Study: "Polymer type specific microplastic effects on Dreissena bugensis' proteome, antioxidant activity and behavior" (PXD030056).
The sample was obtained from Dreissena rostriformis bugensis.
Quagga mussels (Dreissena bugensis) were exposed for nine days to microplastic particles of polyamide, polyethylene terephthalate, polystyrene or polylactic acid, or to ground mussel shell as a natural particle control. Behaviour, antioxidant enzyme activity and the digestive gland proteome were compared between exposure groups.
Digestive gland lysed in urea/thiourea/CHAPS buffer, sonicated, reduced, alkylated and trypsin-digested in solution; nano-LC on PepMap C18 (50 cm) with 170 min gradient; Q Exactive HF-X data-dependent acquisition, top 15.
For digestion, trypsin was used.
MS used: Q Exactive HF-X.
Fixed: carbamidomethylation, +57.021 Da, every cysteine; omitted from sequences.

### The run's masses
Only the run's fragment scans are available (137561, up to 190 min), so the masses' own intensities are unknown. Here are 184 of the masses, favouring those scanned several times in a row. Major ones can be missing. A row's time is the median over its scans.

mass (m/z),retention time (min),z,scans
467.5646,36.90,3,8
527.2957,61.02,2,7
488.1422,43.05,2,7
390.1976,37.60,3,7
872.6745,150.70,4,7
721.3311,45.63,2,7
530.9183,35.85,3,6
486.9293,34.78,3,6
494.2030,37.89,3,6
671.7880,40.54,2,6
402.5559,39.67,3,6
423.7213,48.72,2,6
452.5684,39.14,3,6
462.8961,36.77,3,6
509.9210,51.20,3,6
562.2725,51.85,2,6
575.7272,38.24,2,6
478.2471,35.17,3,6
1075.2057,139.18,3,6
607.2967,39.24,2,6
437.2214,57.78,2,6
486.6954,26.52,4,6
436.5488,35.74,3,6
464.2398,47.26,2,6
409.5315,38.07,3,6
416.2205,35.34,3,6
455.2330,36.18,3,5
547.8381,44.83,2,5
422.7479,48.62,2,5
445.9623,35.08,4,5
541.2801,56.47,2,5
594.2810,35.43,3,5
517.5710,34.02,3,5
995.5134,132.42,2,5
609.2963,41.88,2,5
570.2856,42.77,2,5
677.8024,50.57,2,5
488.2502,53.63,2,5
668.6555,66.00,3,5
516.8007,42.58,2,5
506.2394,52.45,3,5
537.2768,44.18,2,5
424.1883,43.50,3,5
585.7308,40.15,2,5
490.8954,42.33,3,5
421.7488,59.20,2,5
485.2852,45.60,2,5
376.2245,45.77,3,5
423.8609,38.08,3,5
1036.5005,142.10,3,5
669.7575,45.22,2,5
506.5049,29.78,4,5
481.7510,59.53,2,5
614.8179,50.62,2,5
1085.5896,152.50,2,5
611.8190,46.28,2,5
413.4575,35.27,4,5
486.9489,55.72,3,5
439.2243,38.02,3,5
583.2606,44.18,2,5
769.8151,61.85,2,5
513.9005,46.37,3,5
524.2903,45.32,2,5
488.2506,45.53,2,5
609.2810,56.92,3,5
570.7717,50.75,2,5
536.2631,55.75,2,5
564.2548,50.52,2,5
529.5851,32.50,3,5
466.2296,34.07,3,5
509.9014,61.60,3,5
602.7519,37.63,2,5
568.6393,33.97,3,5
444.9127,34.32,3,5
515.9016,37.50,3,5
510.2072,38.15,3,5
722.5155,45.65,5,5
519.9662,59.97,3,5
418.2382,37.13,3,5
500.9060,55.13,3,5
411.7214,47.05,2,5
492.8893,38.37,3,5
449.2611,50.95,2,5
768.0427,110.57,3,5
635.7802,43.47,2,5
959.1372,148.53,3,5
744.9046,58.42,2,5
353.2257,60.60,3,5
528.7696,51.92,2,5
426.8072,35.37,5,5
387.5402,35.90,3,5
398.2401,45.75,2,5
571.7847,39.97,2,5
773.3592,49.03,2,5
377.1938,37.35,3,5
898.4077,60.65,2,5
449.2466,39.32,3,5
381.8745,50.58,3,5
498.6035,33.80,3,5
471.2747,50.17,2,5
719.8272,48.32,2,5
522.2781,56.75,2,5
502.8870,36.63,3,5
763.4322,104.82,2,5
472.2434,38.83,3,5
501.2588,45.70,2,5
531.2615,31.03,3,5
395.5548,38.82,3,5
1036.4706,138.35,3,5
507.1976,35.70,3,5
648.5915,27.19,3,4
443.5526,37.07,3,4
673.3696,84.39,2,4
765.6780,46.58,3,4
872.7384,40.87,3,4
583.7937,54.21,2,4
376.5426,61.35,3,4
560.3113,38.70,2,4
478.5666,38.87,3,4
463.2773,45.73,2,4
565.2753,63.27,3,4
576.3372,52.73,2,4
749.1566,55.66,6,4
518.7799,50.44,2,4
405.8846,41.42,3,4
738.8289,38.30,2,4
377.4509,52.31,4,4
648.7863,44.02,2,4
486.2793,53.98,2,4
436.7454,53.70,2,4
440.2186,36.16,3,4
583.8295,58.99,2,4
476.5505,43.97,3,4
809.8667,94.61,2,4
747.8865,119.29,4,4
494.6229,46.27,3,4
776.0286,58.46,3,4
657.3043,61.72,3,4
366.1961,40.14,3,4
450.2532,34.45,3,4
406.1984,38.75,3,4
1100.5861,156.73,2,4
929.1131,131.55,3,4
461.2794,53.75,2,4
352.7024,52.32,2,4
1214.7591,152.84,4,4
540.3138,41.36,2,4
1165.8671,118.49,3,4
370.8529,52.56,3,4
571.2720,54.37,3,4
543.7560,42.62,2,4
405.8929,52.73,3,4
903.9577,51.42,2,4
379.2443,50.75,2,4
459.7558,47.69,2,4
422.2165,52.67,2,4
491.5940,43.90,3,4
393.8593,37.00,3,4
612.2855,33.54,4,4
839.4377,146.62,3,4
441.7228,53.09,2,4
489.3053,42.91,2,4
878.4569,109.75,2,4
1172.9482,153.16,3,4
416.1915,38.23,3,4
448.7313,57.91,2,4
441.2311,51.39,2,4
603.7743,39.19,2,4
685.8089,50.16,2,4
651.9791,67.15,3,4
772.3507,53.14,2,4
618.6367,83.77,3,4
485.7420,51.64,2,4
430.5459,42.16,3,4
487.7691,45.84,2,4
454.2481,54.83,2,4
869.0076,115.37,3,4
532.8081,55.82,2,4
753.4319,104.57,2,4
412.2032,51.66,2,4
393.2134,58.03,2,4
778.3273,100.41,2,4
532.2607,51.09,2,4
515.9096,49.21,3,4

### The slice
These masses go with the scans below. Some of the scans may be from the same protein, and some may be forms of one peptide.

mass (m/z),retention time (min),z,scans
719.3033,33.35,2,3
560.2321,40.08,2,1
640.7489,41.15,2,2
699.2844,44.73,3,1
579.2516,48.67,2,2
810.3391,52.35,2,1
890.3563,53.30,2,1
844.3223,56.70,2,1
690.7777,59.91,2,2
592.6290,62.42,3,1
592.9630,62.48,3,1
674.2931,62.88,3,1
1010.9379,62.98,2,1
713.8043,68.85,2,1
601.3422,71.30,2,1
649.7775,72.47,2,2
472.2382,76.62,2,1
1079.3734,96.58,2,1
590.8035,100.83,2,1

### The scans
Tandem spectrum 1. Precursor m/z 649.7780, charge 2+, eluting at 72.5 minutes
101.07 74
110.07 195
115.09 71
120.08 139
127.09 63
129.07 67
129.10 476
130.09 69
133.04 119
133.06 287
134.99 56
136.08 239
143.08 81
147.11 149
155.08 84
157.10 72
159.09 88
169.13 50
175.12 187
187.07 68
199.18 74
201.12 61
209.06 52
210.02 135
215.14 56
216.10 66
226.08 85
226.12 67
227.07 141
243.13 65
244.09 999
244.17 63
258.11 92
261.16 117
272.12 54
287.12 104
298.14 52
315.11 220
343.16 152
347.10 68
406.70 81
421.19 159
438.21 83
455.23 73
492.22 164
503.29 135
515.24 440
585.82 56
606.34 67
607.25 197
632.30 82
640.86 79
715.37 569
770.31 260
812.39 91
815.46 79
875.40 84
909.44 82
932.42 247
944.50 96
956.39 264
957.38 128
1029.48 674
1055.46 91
Annotation: y1 +K = 147.11, y2 +N = 261.16, y3 +C = 421.19, y4 +A = 492.22, y5 +D = 607.25, y6 +Y = 770.31, y7 +W = 956.39, y8 +V = 1055.46, b2 +DQ = 244.09, b3 +V = 343.16, y1-H2O = 129.10, y1-NH3 = 130.09, b2-H2O = 226.08, b2-NH3 = 227.07, a2 = 216.10, int. DAC = 347.10, Imm-Q = 101.07, Imm-C(cam) = 133.04, Imm-Y = 136.08, Imm-W = 159.09
Suggested sequence: DQVWYDACNK (99%)

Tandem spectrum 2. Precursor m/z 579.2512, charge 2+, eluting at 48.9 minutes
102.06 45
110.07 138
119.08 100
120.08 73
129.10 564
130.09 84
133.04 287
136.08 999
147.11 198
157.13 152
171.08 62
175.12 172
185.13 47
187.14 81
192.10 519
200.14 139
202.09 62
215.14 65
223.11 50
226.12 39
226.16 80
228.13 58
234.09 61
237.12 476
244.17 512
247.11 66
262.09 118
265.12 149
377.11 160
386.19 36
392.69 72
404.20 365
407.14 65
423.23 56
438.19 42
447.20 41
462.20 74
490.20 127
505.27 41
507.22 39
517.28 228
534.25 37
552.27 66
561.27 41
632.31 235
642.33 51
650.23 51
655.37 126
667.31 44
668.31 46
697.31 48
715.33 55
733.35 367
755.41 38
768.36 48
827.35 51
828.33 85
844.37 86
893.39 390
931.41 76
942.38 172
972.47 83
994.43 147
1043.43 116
Annotation: y1 +K = 147.11, y2 +P = 244.17, y3 +C = 404.20, y4 +I = 517.28, y5 +D = 632.31, y6 +T = 733.35, y7 +C = 893.39, y7++ = 447.20, y8 +T = 994.43, b2 +YT = 265.12, y1-H2O = 129.10, y1-NH3 = 130.09, y2-H2O = 226.16, y3-H2O = 386.19, y7-H2O++ = 438.19, b2-H2O = 247.11, b3-H2O = 407.14, a2 = 237.12, int. TC-CO = 234.09, int. TC = 262.09, int. CTD = 377.11, int. CTDI = 490.20, Imm-C(cam) = 133.04, Imm-Y = 136.08
Suggested sequence: YTCTDICPK (99%)

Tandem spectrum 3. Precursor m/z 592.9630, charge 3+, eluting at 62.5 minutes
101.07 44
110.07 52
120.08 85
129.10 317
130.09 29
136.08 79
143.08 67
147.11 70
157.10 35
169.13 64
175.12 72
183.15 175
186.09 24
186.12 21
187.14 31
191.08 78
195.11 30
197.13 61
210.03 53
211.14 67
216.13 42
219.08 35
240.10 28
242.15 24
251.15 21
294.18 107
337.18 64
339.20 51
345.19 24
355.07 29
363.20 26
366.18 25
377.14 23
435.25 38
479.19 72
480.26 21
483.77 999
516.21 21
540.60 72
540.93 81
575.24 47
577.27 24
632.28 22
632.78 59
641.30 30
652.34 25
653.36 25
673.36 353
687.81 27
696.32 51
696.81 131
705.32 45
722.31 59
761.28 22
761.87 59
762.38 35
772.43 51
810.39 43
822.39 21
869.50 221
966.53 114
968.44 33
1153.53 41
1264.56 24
Annotation: y1 +K = 147.11, y4 +GCD = 479.19, y4++ = 240.10, y6 +KD = 722.31, y8 +VF = 968.44, y10 +GQ = 1153.53, y10++ = 577.27, y11++ +Q = 641.30, y12++ +Q = 705.32, y13++ +L = 761.87, y14++ +P = 810.39, y14+++ = 540.60, b2 +GV = 157.10, y1-NH3 = 130.09, y11-NH3 = 1264.56, y11-H2O++ = 632.28, y11-NH3++ = 632.78, y12-H2O++ = 696.32, y12-NH3++ = 696.81, a2 = 129.10, int. PLQ = 339.20, int. PLQQGQ = 652.34, Imm-Q = 101.07, Imm-F = 120.08, y14+++ isotope = 540.93
Suggested sequence: GVPLQQGQVFKDGCDK at M+1 (99%)

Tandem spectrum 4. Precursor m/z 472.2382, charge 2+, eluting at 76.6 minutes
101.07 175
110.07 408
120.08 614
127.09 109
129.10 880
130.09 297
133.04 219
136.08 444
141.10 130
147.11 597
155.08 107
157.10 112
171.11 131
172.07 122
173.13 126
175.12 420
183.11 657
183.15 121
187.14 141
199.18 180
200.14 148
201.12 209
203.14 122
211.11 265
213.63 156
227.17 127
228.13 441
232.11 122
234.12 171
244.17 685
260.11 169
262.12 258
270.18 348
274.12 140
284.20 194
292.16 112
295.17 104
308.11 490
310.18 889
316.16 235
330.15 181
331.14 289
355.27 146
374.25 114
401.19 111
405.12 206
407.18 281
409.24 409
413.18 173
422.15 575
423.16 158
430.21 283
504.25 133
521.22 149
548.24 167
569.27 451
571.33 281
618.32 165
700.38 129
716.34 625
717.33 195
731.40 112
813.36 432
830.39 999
Annotation: y1 +K = 147.11, y2 +Y = 310.18, y3 +V = 409.24, y4 +C = 569.27, y5 +F = 716.34, y6 +N = 830.39, b2 +IN = 228.13, y1-H2O = 129.10, y1-NH3 = 130.09, y2-H2O = 292.16, y6-NH3 = 813.36, b2-NH3 = 211.11, a2 = 200.14, int. FCV = 407.18, int. NFC = 422.15, int. NFCV = 521.22, Imm-F = 120.08, Imm-C(cam) = 133.04, Imm-Y = 136.08
Suggested sequence: INFCVYK (99%)

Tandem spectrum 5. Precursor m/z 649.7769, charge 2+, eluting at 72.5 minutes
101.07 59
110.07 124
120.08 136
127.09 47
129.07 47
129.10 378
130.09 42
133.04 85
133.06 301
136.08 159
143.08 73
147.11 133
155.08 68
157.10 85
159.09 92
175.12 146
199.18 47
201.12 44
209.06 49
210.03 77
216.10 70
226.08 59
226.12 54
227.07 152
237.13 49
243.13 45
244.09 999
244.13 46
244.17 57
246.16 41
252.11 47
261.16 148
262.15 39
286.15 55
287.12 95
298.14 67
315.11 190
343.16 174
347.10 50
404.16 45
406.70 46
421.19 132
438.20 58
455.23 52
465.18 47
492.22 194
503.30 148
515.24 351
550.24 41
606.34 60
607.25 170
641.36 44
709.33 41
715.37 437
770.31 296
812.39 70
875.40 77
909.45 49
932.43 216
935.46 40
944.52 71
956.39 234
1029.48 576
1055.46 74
The same precursor as scan 1 and at about the same time. Shared peaks include scan 1's y1, y2, y3, y4, y5, y6, y7 and y8.
Annotation: y1 +K = 147.11, y2 +N = 261.16, y3 +C = 421.19, y4 +A = 492.22, y5 +D = 607.25, y6 +Y = 770.31, y7 +W = 956.39, y8 +V = 1055.46, b2 +DQ = 244.09, b3 +V = 343.16, y1-H2O = 129.10, y1-NH3 = 130.09, y2-NH3 = 244.13, y3-NH3 = 404.16, b2-H2O = 226.08, b2-NH3 = 227.07, a2 = 216.10, int. DAC = 347.10, int. WYD = 465.18, Imm-Q = 101.07, Imm-C(cam) = 133.04, Imm-Y = 136.08, Imm-W = 159.09
Suggested sequence: DQVWYDACNK (99%)

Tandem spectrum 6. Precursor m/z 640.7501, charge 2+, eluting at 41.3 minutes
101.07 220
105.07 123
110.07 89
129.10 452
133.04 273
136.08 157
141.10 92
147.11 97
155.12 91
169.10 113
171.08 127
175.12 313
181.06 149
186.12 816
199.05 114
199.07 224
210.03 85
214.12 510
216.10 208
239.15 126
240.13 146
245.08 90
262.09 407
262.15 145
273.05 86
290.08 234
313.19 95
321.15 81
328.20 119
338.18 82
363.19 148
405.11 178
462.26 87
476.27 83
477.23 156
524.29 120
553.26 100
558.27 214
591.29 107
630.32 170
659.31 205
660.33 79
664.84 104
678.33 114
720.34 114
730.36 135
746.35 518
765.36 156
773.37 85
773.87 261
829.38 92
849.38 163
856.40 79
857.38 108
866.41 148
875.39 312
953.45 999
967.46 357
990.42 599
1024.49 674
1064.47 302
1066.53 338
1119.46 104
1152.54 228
Annotation: y1 +R = 175.12, y2 +Y = 338.18, y4 +GY = 558.27, y5 +T = 659.31, y6 +S = 746.35, y7 +E = 875.39, y8 +D = 990.42, y9 +E = 1119.46, b2 +CE = 290.08, b3 +D = 405.11, y2-NH3 = 321.15, y7-H2O = 857.38, a1 = 133.04, a2 = 262.09, Imm-Y = 136.08
Suggested sequence: CEDESTGYYR at M+1 (99%)

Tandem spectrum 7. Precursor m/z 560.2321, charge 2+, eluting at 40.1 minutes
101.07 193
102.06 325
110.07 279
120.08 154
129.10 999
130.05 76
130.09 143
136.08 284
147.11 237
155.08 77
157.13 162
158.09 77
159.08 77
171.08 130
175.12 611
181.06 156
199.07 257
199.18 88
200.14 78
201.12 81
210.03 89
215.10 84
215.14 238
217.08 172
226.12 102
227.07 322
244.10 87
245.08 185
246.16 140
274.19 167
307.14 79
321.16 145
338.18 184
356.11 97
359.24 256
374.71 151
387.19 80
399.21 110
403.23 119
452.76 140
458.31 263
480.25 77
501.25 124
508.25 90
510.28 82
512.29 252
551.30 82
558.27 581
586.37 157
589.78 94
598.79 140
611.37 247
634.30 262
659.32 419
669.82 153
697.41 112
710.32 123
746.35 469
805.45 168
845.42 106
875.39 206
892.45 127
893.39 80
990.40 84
Annotation: y1 +R = 175.12, y2 +Y = 338.18, y3 +Y = 501.25, y4 +G = 558.27, y5 +T = 659.32, y6 +S = 746.35, y7 +E = 875.39, b2 +ED = 245.08, y1-NH3 = 158.09, y2-NH3 = 321.16, b2-H2O = 227.07, b3-H2O = 356.11, a1 = 102.06, a2 = 217.08, Imm-Y = 136.08
Suggested sequence: EDESTGYYR (99%)

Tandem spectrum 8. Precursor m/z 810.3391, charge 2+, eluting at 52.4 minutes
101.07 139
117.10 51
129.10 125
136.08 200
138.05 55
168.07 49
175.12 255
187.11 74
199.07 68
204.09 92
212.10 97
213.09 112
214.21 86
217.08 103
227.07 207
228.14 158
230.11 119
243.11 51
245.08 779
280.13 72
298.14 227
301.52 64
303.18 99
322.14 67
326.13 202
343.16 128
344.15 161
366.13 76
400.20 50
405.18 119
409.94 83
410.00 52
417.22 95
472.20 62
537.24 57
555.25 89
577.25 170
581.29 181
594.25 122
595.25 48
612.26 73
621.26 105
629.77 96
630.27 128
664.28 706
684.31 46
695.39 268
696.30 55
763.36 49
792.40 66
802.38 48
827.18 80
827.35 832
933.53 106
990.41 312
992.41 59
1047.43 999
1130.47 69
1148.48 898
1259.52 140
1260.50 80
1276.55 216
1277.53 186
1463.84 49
Annotation: y1 +R = 175.12, y2 +Q = 303.18, y3 +N = 417.22, y4 +C = 577.25, y5 +S = 664.28, y6 +Y = 827.35, y7 +Y = 990.41, y8 +G = 1047.43, y9 +T = 1148.48, y10 +Q = 1276.55, b2 +ED = 245.08, b3 +V = 344.15, b4 +Q = 472.20, b6 +TG = 630.27, y3-NH3 = 400.20, y6-H2O++ = 405.18, y9-H2O = 1130.47, y10-NH3 = 1259.52, y10-H2O++ = 629.77, b2-H2O = 227.07, b3-H2O = 326.13, b5-H2O = 555.25, b6-H2O = 612.26, a2 = 217.08, int. QT-H2O = 212.10, int. VQ = 228.14, int. QT = 230.11, int. NQ = 243.11, int. DVQ = 343.16, Imm-Q = 101.07, Imm-Y = 136.08
Suggested sequence: EDVQTGYYSCNQR (99%)

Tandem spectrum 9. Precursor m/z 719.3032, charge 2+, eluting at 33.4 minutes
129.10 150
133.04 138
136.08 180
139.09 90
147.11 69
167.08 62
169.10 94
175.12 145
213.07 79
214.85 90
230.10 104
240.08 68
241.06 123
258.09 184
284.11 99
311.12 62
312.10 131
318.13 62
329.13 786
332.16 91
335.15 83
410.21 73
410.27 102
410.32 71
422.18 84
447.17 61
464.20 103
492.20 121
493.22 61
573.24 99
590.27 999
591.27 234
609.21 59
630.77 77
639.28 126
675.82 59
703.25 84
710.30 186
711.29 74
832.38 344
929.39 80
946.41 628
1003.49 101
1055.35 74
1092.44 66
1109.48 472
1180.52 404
Annotation: y1 +R = 175.12, y2 +C = 335.15, y3 +S = 422.18, y4 +A = 493.22, y5 +P = 590.27, y7 +NQ = 832.38, y8 +N = 946.41, y9 +Y = 1109.48, y10 +A = 1180.52, y11++ +P = 639.28, b2 +CP = 258.09, b3 +A = 329.13, y5-NH3 = 573.24, y8-NH3 = 929.39, y9-NH3 = 1092.44, y11-NH3++ = 630.77, b2-H2O = 240.08, b3-H2O = 311.12, b6-NH3 = 703.25, a1 = 133.04, a2 = 230.10, p-H2O++ = 710.30, int. PA = 169.10, int. PAY = 332.16, Imm-Y = 136.08
Suggested sequence: CPAYNNQPASCR (99%)

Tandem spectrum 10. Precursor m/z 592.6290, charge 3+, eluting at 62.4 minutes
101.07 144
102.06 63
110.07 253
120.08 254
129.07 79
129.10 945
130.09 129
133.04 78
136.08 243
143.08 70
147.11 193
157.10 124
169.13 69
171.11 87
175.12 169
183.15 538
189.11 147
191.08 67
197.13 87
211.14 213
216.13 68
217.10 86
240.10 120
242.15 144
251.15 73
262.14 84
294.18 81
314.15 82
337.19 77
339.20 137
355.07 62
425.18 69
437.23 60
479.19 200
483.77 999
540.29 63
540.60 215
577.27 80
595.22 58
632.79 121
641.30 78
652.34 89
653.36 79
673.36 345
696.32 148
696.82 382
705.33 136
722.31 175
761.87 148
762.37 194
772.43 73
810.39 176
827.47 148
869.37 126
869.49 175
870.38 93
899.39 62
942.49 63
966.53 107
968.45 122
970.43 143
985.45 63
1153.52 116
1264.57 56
Annotation: y1 +K = 147.11, y2 +D = 262.14, y4 +GC = 479.19, y4++ = 240.10, y6 +KD = 722.31, y7 +F = 869.37, y8 +V = 968.45, y10 +GQ = 1153.52, y10++ = 577.27, y11++ +Q = 641.30, y12++ +Q = 705.33, y13++ +L = 761.87, y14++ +P = 810.39, y14+++ = 540.60, b2 +GV = 157.10, y1-NH3 = 130.09, y11-NH3 = 1264.57, y11-NH3++ = 632.79, y12-H2O++ = 696.32, y12-NH3++ = 696.82, a2 = 129.10, int. QQG = 314.15, int. PLQ = 339.20, int. PLQQGQ = 652.34, Imm-Q = 101.07, Imm-F = 120.08, Imm-C(cam) = 133.04, y13++ isotope = 762.37
Suggested sequence: GVPLQQGQVFKDGCDK (99%)

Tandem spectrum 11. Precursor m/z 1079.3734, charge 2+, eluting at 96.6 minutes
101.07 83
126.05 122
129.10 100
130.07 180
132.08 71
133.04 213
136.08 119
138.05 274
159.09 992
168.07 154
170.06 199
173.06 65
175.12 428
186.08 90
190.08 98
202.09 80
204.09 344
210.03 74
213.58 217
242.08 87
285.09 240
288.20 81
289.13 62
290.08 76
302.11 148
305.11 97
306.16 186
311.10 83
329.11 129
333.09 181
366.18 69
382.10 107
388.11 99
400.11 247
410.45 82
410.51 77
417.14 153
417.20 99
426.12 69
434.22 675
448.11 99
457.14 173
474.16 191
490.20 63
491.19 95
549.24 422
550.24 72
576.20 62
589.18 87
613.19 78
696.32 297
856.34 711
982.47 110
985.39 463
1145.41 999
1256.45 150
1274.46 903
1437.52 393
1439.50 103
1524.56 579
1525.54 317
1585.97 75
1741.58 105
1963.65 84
Annotation: y1 +R = 175.12, y2 +M = 306.16, y3 +Q = 434.22, y4 +D = 549.24, y5 +F = 696.32, y6 +C = 856.34, y7 +E = 985.39, y8 +C = 1145.41, y9 +E = 1274.46, y10 +Y = 1437.52, y11 +S = 1524.56, b2 +WD = 302.11, b3 +D = 417.14, b4 +G = 474.16, y2-NH3 = 289.13, y9-H2O = 1256.45, int. DG = 173.06, int. EC = 290.08, int. DGC = 333.09, int. DDGC = 448.11, Imm-Q = 101.07, Imm-C(cam) = 133.04, Imm-Y = 136.08, Imm-W = 159.09
Suggested sequence: WDDGCSYECECFDQMR (99%)

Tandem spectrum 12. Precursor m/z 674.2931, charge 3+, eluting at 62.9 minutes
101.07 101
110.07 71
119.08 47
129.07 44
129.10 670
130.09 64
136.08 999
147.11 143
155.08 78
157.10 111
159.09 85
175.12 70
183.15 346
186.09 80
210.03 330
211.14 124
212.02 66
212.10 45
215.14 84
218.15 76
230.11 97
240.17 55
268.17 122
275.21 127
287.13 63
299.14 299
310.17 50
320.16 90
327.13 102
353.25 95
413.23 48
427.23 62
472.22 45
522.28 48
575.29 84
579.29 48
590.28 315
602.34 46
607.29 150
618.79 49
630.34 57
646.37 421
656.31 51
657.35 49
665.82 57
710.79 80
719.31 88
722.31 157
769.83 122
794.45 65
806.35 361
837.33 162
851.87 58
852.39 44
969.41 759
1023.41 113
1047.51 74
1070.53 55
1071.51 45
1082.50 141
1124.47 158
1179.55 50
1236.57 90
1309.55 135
Annotation: y1 +K = 147.11, y2 +K = 275.21, y5 +GCD = 607.29, y6 +D = 722.31, y7 +D = 837.33, y8 +W = 1023.41, y9 +T = 1124.47, y11 +GQ = 1309.55, y13++ +TQ = 769.83, b2 +GV = 157.10, b3 +Y = 320.16, y1-NH3 = 130.09, y12-NH3++ = 710.79, a2 = 129.10, int. TQG = 287.13, Imm-Q = 101.07, Imm-Y = 136.08, Imm-W = 159.09
Suggested sequence: GVYYTQGQTWDDGCDKK (99%)

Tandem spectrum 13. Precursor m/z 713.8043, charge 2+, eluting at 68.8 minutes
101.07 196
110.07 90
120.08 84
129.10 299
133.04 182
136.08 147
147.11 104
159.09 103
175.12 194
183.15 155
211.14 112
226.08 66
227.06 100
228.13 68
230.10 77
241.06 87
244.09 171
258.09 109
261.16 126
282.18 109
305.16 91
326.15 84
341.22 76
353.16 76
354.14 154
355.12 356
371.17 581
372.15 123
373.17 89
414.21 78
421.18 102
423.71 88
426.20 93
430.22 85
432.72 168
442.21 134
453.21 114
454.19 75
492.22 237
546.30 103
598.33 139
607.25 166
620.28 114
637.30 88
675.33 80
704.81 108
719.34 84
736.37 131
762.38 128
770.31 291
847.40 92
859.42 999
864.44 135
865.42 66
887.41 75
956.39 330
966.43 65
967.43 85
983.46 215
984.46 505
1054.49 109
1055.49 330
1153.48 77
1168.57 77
Relative to scan 1, this peptide measures about 128.05 Da heavier. The peaks in common include scan 1's y1, y2, y3, y4, y5, y6 and y7. Shifted by that mass: that scan's b2 to 372.15 (b3 here).
Annotation: y1 +K = 147.11, y2 +N = 261.16, y3 +C = 421.18, y4 +A = 492.22, y5 +D = 607.25, y6 +Y = 770.31, y7 +W = 956.39, b2 +QD = 244.09, b3 +Q = 372.15, y1-H2O = 129.10, b2-H2O = 226.08, b2-NH3 = 227.06, b3-H2O = 354.14, b3-NH3 = 355.12, b4-H2O = 453.21, b4-NH3 = 454.19, a1 = 101.07, p-H2O++ = 704.81, int. QVW = 414.21, Imm-C(cam) = 133.04, Imm-Y = 136.08, Imm-W = 159.09
Suggested sequence: QDQVWYDACNK (99%)

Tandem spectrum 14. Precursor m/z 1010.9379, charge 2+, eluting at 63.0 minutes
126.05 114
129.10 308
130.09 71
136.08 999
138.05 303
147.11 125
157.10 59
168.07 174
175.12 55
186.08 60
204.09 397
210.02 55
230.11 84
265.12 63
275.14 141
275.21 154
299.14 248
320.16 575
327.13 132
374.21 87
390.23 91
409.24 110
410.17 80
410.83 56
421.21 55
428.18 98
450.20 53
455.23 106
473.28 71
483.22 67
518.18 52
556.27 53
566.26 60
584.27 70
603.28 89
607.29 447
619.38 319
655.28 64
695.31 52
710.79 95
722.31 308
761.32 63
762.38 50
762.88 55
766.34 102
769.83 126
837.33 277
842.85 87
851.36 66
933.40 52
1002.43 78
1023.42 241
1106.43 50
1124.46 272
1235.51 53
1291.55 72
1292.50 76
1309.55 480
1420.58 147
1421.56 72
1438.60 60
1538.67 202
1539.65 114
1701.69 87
Same neutral mass as scan 12, in a different charge state and at about the same time. Recurring here: that scan's y2, y5, y6, y7, y8, y9, y11 and y13++.
Annotation: y1 +K = 147.11, y2 +K = 275.21, y3 +D = 390.23, y5 +GC = 607.29, y6 +D = 722.31, y7 +D = 837.33, y8 +W = 1023.42, y9 +T = 1124.46, y11 +GQ = 1309.55, y11++ = 655.28, y13 +TQ = 1538.67, y13++ = 769.83, y14 +Y = 1701.69, y14++ = 851.36, b2 +GV = 157.10, b3 +Y = 320.16, b4 +Y = 483.22, b5 +T = 584.27, y1-NH3 = 130.09, y10-NH3 = 1235.51, y11-H2O = 1291.55, y12-NH3 = 1420.58, y12-NH3++ = 710.79, y13-NH3++ = 761.32, y14-NH3++ = 842.85, b5-H2O = 566.26, b6-NH3 = 695.31, a2 = 129.10, a4 = 455.23, p-NH3++ = 1002.43, int. TQ = 230.11, int. YT = 265.12, int. YY-CO = 299.14, int. YY = 327.13, int. YYT-H2O = 410.17, int. YYT = 428.18, int. YTQG = 450.20, int. TWDD = 518.18, Imm-Y = 136.08
Suggested sequence: GVYYTQGQTWDDGCDKK (99%)

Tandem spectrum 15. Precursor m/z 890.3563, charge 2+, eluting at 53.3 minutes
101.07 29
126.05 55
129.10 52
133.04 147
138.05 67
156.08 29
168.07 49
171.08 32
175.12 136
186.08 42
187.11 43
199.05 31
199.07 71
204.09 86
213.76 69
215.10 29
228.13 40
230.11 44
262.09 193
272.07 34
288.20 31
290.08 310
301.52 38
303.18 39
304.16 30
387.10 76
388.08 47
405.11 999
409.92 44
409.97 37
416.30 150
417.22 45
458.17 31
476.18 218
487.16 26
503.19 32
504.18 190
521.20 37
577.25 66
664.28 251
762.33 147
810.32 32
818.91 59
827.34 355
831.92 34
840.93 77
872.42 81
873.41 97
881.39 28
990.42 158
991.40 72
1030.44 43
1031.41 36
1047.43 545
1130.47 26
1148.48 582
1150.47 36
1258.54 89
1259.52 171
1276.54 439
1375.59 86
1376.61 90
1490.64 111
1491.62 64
Relative to scan 8, this peptide measures about 160.03 Da heavier. Recurring here: scan 8's y3, y4, y5, y6, y7, y8, y9 and y10. Shifted by that mass: scan 8's b2 to 405.11 (b3 here), b3 to 504.18 (b4 here).
Annotation: y1 +R = 175.12, y2 +Q = 303.18, y3 +N = 417.22, y4 +C = 577.25, y5 +S = 664.28, y6 +Y = 827.34, y7 +Y = 990.42, y8 +G = 1047.43, y9 +T = 1148.48, y10 +Q = 1276.54, y11 +V = 1375.59, y12 +D = 1490.64, b2 +CE = 290.08, b3 +D = 405.11, b4 +V = 504.18, y6-NH3 = 810.32, y9-H2O = 1130.47, y10-H2O = 1258.54, y10-NH3 = 1259.52, b2-H2O = 272.07, b3-H2O = 387.10, a1 = 133.04, a2 = 262.09, a4 = 476.18, int. DV-CO = 187.11, int. DV = 215.10, int. VQ = 228.13, int. QT = 230.11, Imm-Q = 101.07, y11 isotope = 1376.61
Suggested sequence: CEDVQTGYYSCNQR (99%)

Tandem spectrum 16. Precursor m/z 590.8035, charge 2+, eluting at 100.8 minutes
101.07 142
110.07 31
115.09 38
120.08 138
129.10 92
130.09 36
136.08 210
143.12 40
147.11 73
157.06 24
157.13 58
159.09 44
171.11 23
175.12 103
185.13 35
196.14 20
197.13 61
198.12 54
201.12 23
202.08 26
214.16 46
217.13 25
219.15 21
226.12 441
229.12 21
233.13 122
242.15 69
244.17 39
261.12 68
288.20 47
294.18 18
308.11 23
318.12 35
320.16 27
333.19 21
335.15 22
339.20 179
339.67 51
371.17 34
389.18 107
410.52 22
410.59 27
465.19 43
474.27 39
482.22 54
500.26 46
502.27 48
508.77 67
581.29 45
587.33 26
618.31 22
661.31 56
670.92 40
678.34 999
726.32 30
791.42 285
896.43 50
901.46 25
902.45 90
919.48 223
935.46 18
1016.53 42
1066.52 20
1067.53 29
Annotation: y1 +R = 175.12, y2 +C = 335.15, y3 +F = 482.22, y4 +V = 581.29, y5 +P = 678.34, y5++ = 339.67, y6 +L = 791.42, y7 +Q = 919.48, y8 +P = 1016.53, y8++ = 508.77, b2 +YP = 261.12, b3 +Q = 389.18, b4 +L = 502.27, y2-NH3 = 318.12, y3-NH3 = 465.19, y5-NH3 = 661.31, y7-NH3 = 902.45, y8-NH3++ = 500.26, b3-H2O = 371.17, a2 = 233.13, a4 = 474.27, int. PV = 197.13, int. PQ-CO = 198.12, int. QL-CO = 214.16, int. PQ = 226.12, int. QL = 242.15, int. FC = 308.11, int. PQL = 339.20, Imm-Q = 101.07, Imm-F = 120.08, Imm-Y = 136.08
Suggested sequence: YPQLPVFCR at M+1 (99%)

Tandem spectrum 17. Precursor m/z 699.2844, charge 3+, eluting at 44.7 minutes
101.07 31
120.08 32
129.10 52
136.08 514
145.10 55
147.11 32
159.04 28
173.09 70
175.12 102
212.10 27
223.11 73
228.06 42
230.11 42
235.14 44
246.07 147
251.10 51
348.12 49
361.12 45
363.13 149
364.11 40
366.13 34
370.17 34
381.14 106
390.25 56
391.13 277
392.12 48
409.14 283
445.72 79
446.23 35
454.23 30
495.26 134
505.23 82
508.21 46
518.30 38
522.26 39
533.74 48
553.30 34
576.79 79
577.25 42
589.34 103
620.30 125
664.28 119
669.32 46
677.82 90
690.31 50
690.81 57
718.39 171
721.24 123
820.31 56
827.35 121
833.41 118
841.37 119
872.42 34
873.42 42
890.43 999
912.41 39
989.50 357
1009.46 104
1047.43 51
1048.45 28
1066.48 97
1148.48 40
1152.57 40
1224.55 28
Against scan 15, this peptide measures about 316.13 Da heavier. Recurring here: scan 15's y1, y4, y5, y6, y8 and y9. Shifted by that mass: that scan's b3 to 721.24 (b5 here), b4 to 820.31 (b6 here).
Annotation: y1 +R = 175.12, y4 +CNQ = 577.25, y5 +S = 664.28, y6 +Y = 827.35, y8 +GY = 1047.43, y9 +T = 1148.48, b5 = 721.24, b5++ = 361.12, b6 +V = 820.31, Imm-Q = 101.07, Imm-Y = 136.08
Suggested sequence: CRCEDVQTGYYSCNQR (99%)

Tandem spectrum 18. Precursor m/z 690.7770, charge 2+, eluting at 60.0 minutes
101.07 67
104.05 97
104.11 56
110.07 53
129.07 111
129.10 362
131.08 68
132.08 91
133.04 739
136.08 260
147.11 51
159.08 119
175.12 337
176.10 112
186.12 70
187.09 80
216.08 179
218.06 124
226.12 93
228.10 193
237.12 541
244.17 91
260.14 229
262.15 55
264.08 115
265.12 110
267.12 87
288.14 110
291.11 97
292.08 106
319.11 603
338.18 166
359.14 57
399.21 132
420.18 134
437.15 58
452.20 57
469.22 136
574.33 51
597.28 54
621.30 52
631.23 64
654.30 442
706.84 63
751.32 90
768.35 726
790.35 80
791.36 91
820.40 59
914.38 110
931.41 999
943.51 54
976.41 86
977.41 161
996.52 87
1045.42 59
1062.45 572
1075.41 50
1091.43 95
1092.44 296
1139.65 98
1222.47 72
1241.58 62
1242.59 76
Annotation: y1 +R = 175.12, y2 +Y = 338.18, y3 +M = 469.22, y4 +Q = 597.28, y5 +G = 654.30, y6 +N = 768.35, y7 +Y = 931.41, y8 +M = 1062.45, y9 +C = 1222.47, b2 +TG = 159.08, b3 +C = 319.11, y3-NH3 = 452.20, y6-NH3 = 751.32, y7-NH3 = 914.38, y8-NH3 = 1045.42, a2 = 131.08, a3 = 291.11, int. GC = 218.06, int. CM-CO = 264.08, int. CM = 292.08, Imm-Q = 101.07, Imm-M = 104.05, Imm-C(cam) = 133.04, Imm-Y = 136.08
Suggested sequence: TGCMYNGQMYR (99%)

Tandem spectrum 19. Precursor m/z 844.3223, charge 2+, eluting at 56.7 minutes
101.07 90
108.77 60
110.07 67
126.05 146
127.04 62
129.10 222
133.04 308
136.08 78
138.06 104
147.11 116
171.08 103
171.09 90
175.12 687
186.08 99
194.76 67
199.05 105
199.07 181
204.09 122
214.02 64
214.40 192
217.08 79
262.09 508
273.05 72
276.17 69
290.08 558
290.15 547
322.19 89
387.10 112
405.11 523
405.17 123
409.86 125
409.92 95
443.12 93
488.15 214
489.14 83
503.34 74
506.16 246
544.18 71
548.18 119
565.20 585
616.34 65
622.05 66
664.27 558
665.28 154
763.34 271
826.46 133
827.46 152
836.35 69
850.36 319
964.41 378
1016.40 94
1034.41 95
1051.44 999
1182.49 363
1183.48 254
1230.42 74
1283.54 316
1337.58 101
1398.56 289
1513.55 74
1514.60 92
Annotation: y1 +R = 175.12, y2 +D = 290.15, y3 +D = 405.17, y4 +C = 565.20, y5 +V = 664.27, y6 +V = 763.34, y7 +S = 850.36, y8 +N = 964.41, y9 +S = 1051.44, y10 +M = 1182.49, y11 +T = 1283.54, y12 +D = 1398.56, b2 +CE = 290.08, b3 +D = 405.11, b4 +T = 506.16, y4-NH3 = 548.18, y9-NH3 = 1034.41, b3-H2O = 387.10, b4-H2O = 488.15, a1 = 133.04, a2 = 262.09, int. DT-H2O = 199.07, int. DT = 217.08
Suggested sequence: CEDTMSNSVVCDDR (99%)

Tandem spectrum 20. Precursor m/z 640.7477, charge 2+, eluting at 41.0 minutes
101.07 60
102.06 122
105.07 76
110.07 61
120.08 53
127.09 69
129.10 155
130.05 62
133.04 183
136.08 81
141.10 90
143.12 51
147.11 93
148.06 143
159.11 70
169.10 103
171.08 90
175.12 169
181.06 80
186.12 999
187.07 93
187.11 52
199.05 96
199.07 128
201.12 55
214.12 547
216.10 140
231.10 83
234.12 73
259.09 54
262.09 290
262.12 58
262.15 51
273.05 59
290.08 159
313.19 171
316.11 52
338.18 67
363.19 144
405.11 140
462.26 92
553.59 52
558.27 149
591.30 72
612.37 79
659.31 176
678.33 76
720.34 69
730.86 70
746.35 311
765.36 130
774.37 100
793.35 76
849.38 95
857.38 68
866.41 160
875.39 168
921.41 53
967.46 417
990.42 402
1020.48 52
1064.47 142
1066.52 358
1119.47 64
Annotation: y1 +R = 175.12, y2 +Y = 338.18, y4 +GY = 558.27, y5 +T = 659.31, y6 +S = 746.35, y7 +E = 875.39, y8 +D = 990.42, y9 +E = 1119.47, b2 +CE = 290.08, b3 +D = 405.11, y7-H2O = 857.38, a1 = 133.04, a2 = 262.09, Imm-E = 102.06, Imm-Y = 136.08
Suggested sequence: CEDESTGYYR at M+1 (99%)

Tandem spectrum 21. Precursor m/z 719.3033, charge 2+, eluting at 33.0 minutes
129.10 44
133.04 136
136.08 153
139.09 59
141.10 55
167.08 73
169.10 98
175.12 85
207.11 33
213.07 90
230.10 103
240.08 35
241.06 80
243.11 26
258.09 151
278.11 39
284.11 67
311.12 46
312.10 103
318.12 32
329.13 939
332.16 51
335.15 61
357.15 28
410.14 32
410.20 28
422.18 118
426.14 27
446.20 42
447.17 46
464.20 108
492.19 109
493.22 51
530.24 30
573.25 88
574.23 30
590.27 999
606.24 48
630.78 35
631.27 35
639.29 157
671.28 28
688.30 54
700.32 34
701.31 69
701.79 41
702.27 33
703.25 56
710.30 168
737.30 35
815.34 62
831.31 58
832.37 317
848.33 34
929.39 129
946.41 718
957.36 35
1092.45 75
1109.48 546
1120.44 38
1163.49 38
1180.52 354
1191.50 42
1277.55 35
Same precursor as scan 9 and at about the same time. Recurring here: that scan's y3, y4, y5, y7, y8, y9, y10 and y11++.
Annotation: y1 +R = 175.12, y2 +C = 335.15, y3 +S = 422.18, y4 +A = 493.22, y5 +P = 590.27, y7 +NQ = 832.37, y8 +N = 946.41, y9 +Y = 1109.48, y10 +A = 1180.52, y11++ +P = 639.29, b2 +CP = 258.09, b3 +A = 329.13, b4 +Y = 492.19, b5 +N = 606.24, b7 +NQ = 848.33, y2-NH3 = 318.12, y5-NH3 = 573.25, y6-H2O = 700.32, y6-NH3 = 701.31, y7-NH3 = 815.34, y8-NH3 = 929.39, y9-NH3 = 1092.45, y10-NH3 = 1163.49, y11-NH3++ = 630.78, b2-H2O = 240.08, b3-H2O = 311.12, b6-H2O = 702.27, b6-NH3 = 703.25, b7-NH3 = 831.31, a1 = 133.04, a2 = 230.10, a4 = 464.20, p-H2O++ = 710.30, int. PA-CO = 141.10, int. PA = 169.10, int. NQ = 243.11, int. YN = 278.11, int. PAY = 332.16, int. NNQ = 357.15, int. PAYN = 446.20, int. PAYNNQ = 688.30, Imm-Y = 136.08, y11-NH3++ isotope = 631.27
Suggested sequence: CPAYNNQPASCR (99%)

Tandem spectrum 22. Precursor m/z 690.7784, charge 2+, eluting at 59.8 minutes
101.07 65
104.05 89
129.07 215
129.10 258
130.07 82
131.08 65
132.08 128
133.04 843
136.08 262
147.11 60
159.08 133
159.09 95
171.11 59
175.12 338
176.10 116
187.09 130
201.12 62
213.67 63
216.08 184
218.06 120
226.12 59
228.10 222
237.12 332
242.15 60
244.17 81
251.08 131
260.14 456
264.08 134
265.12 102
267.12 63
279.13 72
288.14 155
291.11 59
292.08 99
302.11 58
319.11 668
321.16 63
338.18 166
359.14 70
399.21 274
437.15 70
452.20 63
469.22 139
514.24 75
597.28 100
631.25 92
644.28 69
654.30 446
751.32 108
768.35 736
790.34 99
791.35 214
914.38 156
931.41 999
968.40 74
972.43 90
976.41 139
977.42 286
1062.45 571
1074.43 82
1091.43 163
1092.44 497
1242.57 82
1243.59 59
The same precursor as scan 18 and at about the same time. Recurring here: that scan's y1, y2, y3, y4, y5, y6, y7 and y8.
Annotation: y1 +R = 175.12, y2 +Y = 338.18, y3 +M = 469.22, y4 +Q = 597.28, y5 +G = 654.30, y6 +N = 768.35, y7 +Y = 931.41, y8 +M = 1062.45, b2 +TG = 159.08, b3 +C = 319.11, y2-NH3 = 321.16, y3-NH3 = 452.20, y6-NH3 = 751.32, y7-NH3 = 914.38, a2 = 131.08, a3 = 291.11, int. GC = 218.06, int. CM-CO = 264.08, int. CM = 292.08, Imm-Q = 101.07, Imm-M = 104.05, Imm-C(cam) = 133.04, Imm-Y = 136.08
Suggested sequence: TGCMYNGQMYR (99%)

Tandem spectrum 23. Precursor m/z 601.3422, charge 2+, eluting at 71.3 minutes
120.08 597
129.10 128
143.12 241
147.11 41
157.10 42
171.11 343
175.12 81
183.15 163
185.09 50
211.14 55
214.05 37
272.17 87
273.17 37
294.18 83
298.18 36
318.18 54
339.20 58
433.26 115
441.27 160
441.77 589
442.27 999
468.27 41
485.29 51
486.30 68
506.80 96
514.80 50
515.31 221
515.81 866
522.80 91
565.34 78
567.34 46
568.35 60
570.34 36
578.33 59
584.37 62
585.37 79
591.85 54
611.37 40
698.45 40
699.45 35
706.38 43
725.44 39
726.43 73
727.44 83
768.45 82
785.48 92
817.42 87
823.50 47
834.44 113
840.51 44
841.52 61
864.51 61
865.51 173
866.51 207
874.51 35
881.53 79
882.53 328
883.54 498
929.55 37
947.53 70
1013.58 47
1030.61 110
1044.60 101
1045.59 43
Annotation: y1 +K = 147.11, y2 +F = 294.18, y5 +GQV = 578.33, y6 +Q = 706.38, y7 +Q = 834.44, y8 +L = 947.53, y9 +P = 1044.60, y9++ = 522.80, b2 +GV = 157.10, y7-NH3 = 817.42, a2 = 129.10, Imm-F = 120.08
Suggested sequence: GVPLQQGQVFK at M+1 (90%)

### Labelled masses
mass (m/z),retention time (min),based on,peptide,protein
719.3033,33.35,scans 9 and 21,CPAYNNQPASCR,Uncharacterized protein (A0A9D4IFL1)
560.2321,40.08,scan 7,EDESTGYYR,Uncharacterized protein (A0A9D4IFL1)
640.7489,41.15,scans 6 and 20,CEDESTGYYR at M+1,Uncharacterized protein (A0A9D4IFL1)
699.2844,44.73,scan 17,CRCEDVQTGYYSCNQR,Uncharacterized protein (A0A9D4IFL1)
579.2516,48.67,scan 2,YTCTDICPK,Uncharacterized protein (A0A9D4IFL1)
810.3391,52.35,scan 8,EDVQTGYYSCNQR,Uncharacterized protein (A0A9D4IFL1)
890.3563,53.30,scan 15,CEDVQTGYYSCNQR,Uncharacterized protein (A0A9D4IFL1)
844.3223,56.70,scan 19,CEDTMSNSVVCDDR,Uncharacterized protein (A0A9D4IFL1)
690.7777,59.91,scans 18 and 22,TGCMYNGQMYR,Uncharacterized protein (A0A9D4IFL1)
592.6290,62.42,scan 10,GVPLQQGQVFKDGCDK,Uncharacterized protein (A0A9D4IFL1)
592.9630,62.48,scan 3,GVPLQQGQVFKDGCDK at M+1,Uncharacterized protein (A0A9D4IFL1)
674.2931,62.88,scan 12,GVYYTQGQTWDDGCDKK,Uncharacterized protein (A0A9D4IFL1)
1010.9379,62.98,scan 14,GVYYTQGQTWDDGCDKK,Uncharacterized protein (A0A9D4IFL1)
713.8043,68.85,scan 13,QDQVWYDACNK,Uncharacterized protein (A0A9D4IFL1)
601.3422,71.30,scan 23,GVPLQQGQVFK at M+1,Uncharacterized protein (A0A9D4IFL1)
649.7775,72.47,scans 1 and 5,DQVWYDACNK,Uncharacterized protein (A0A9D4IFL1)
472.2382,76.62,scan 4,INFCVYK,Uncharacterized protein (A0A9D4IFL1)
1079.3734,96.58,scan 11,WDDGCSYECECFDQMR,Uncharacterized protein (A0A9D4IFL1)
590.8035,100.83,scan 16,YPQLPVFCR at M+1,Uncharacterized protein (A0A9D4IFL1)

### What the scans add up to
- Scans 1, 2, 3, 4, 5, 6, 7, 8, 9, 10, 11, 12, 13, 14, 15, 16, 17, 18, 19, 20, 21, 22 and 23: 17 peptides of Uncharacterized protein (DPMN_171461, A0A9D4IFL1, Dreissena polymorpha). These scans cover residues 2681-2698, 2741-2763, 2767-2780, 2972-2993, 2997-3006, 3221-3265 and 3358-3373 of its 4442 residues.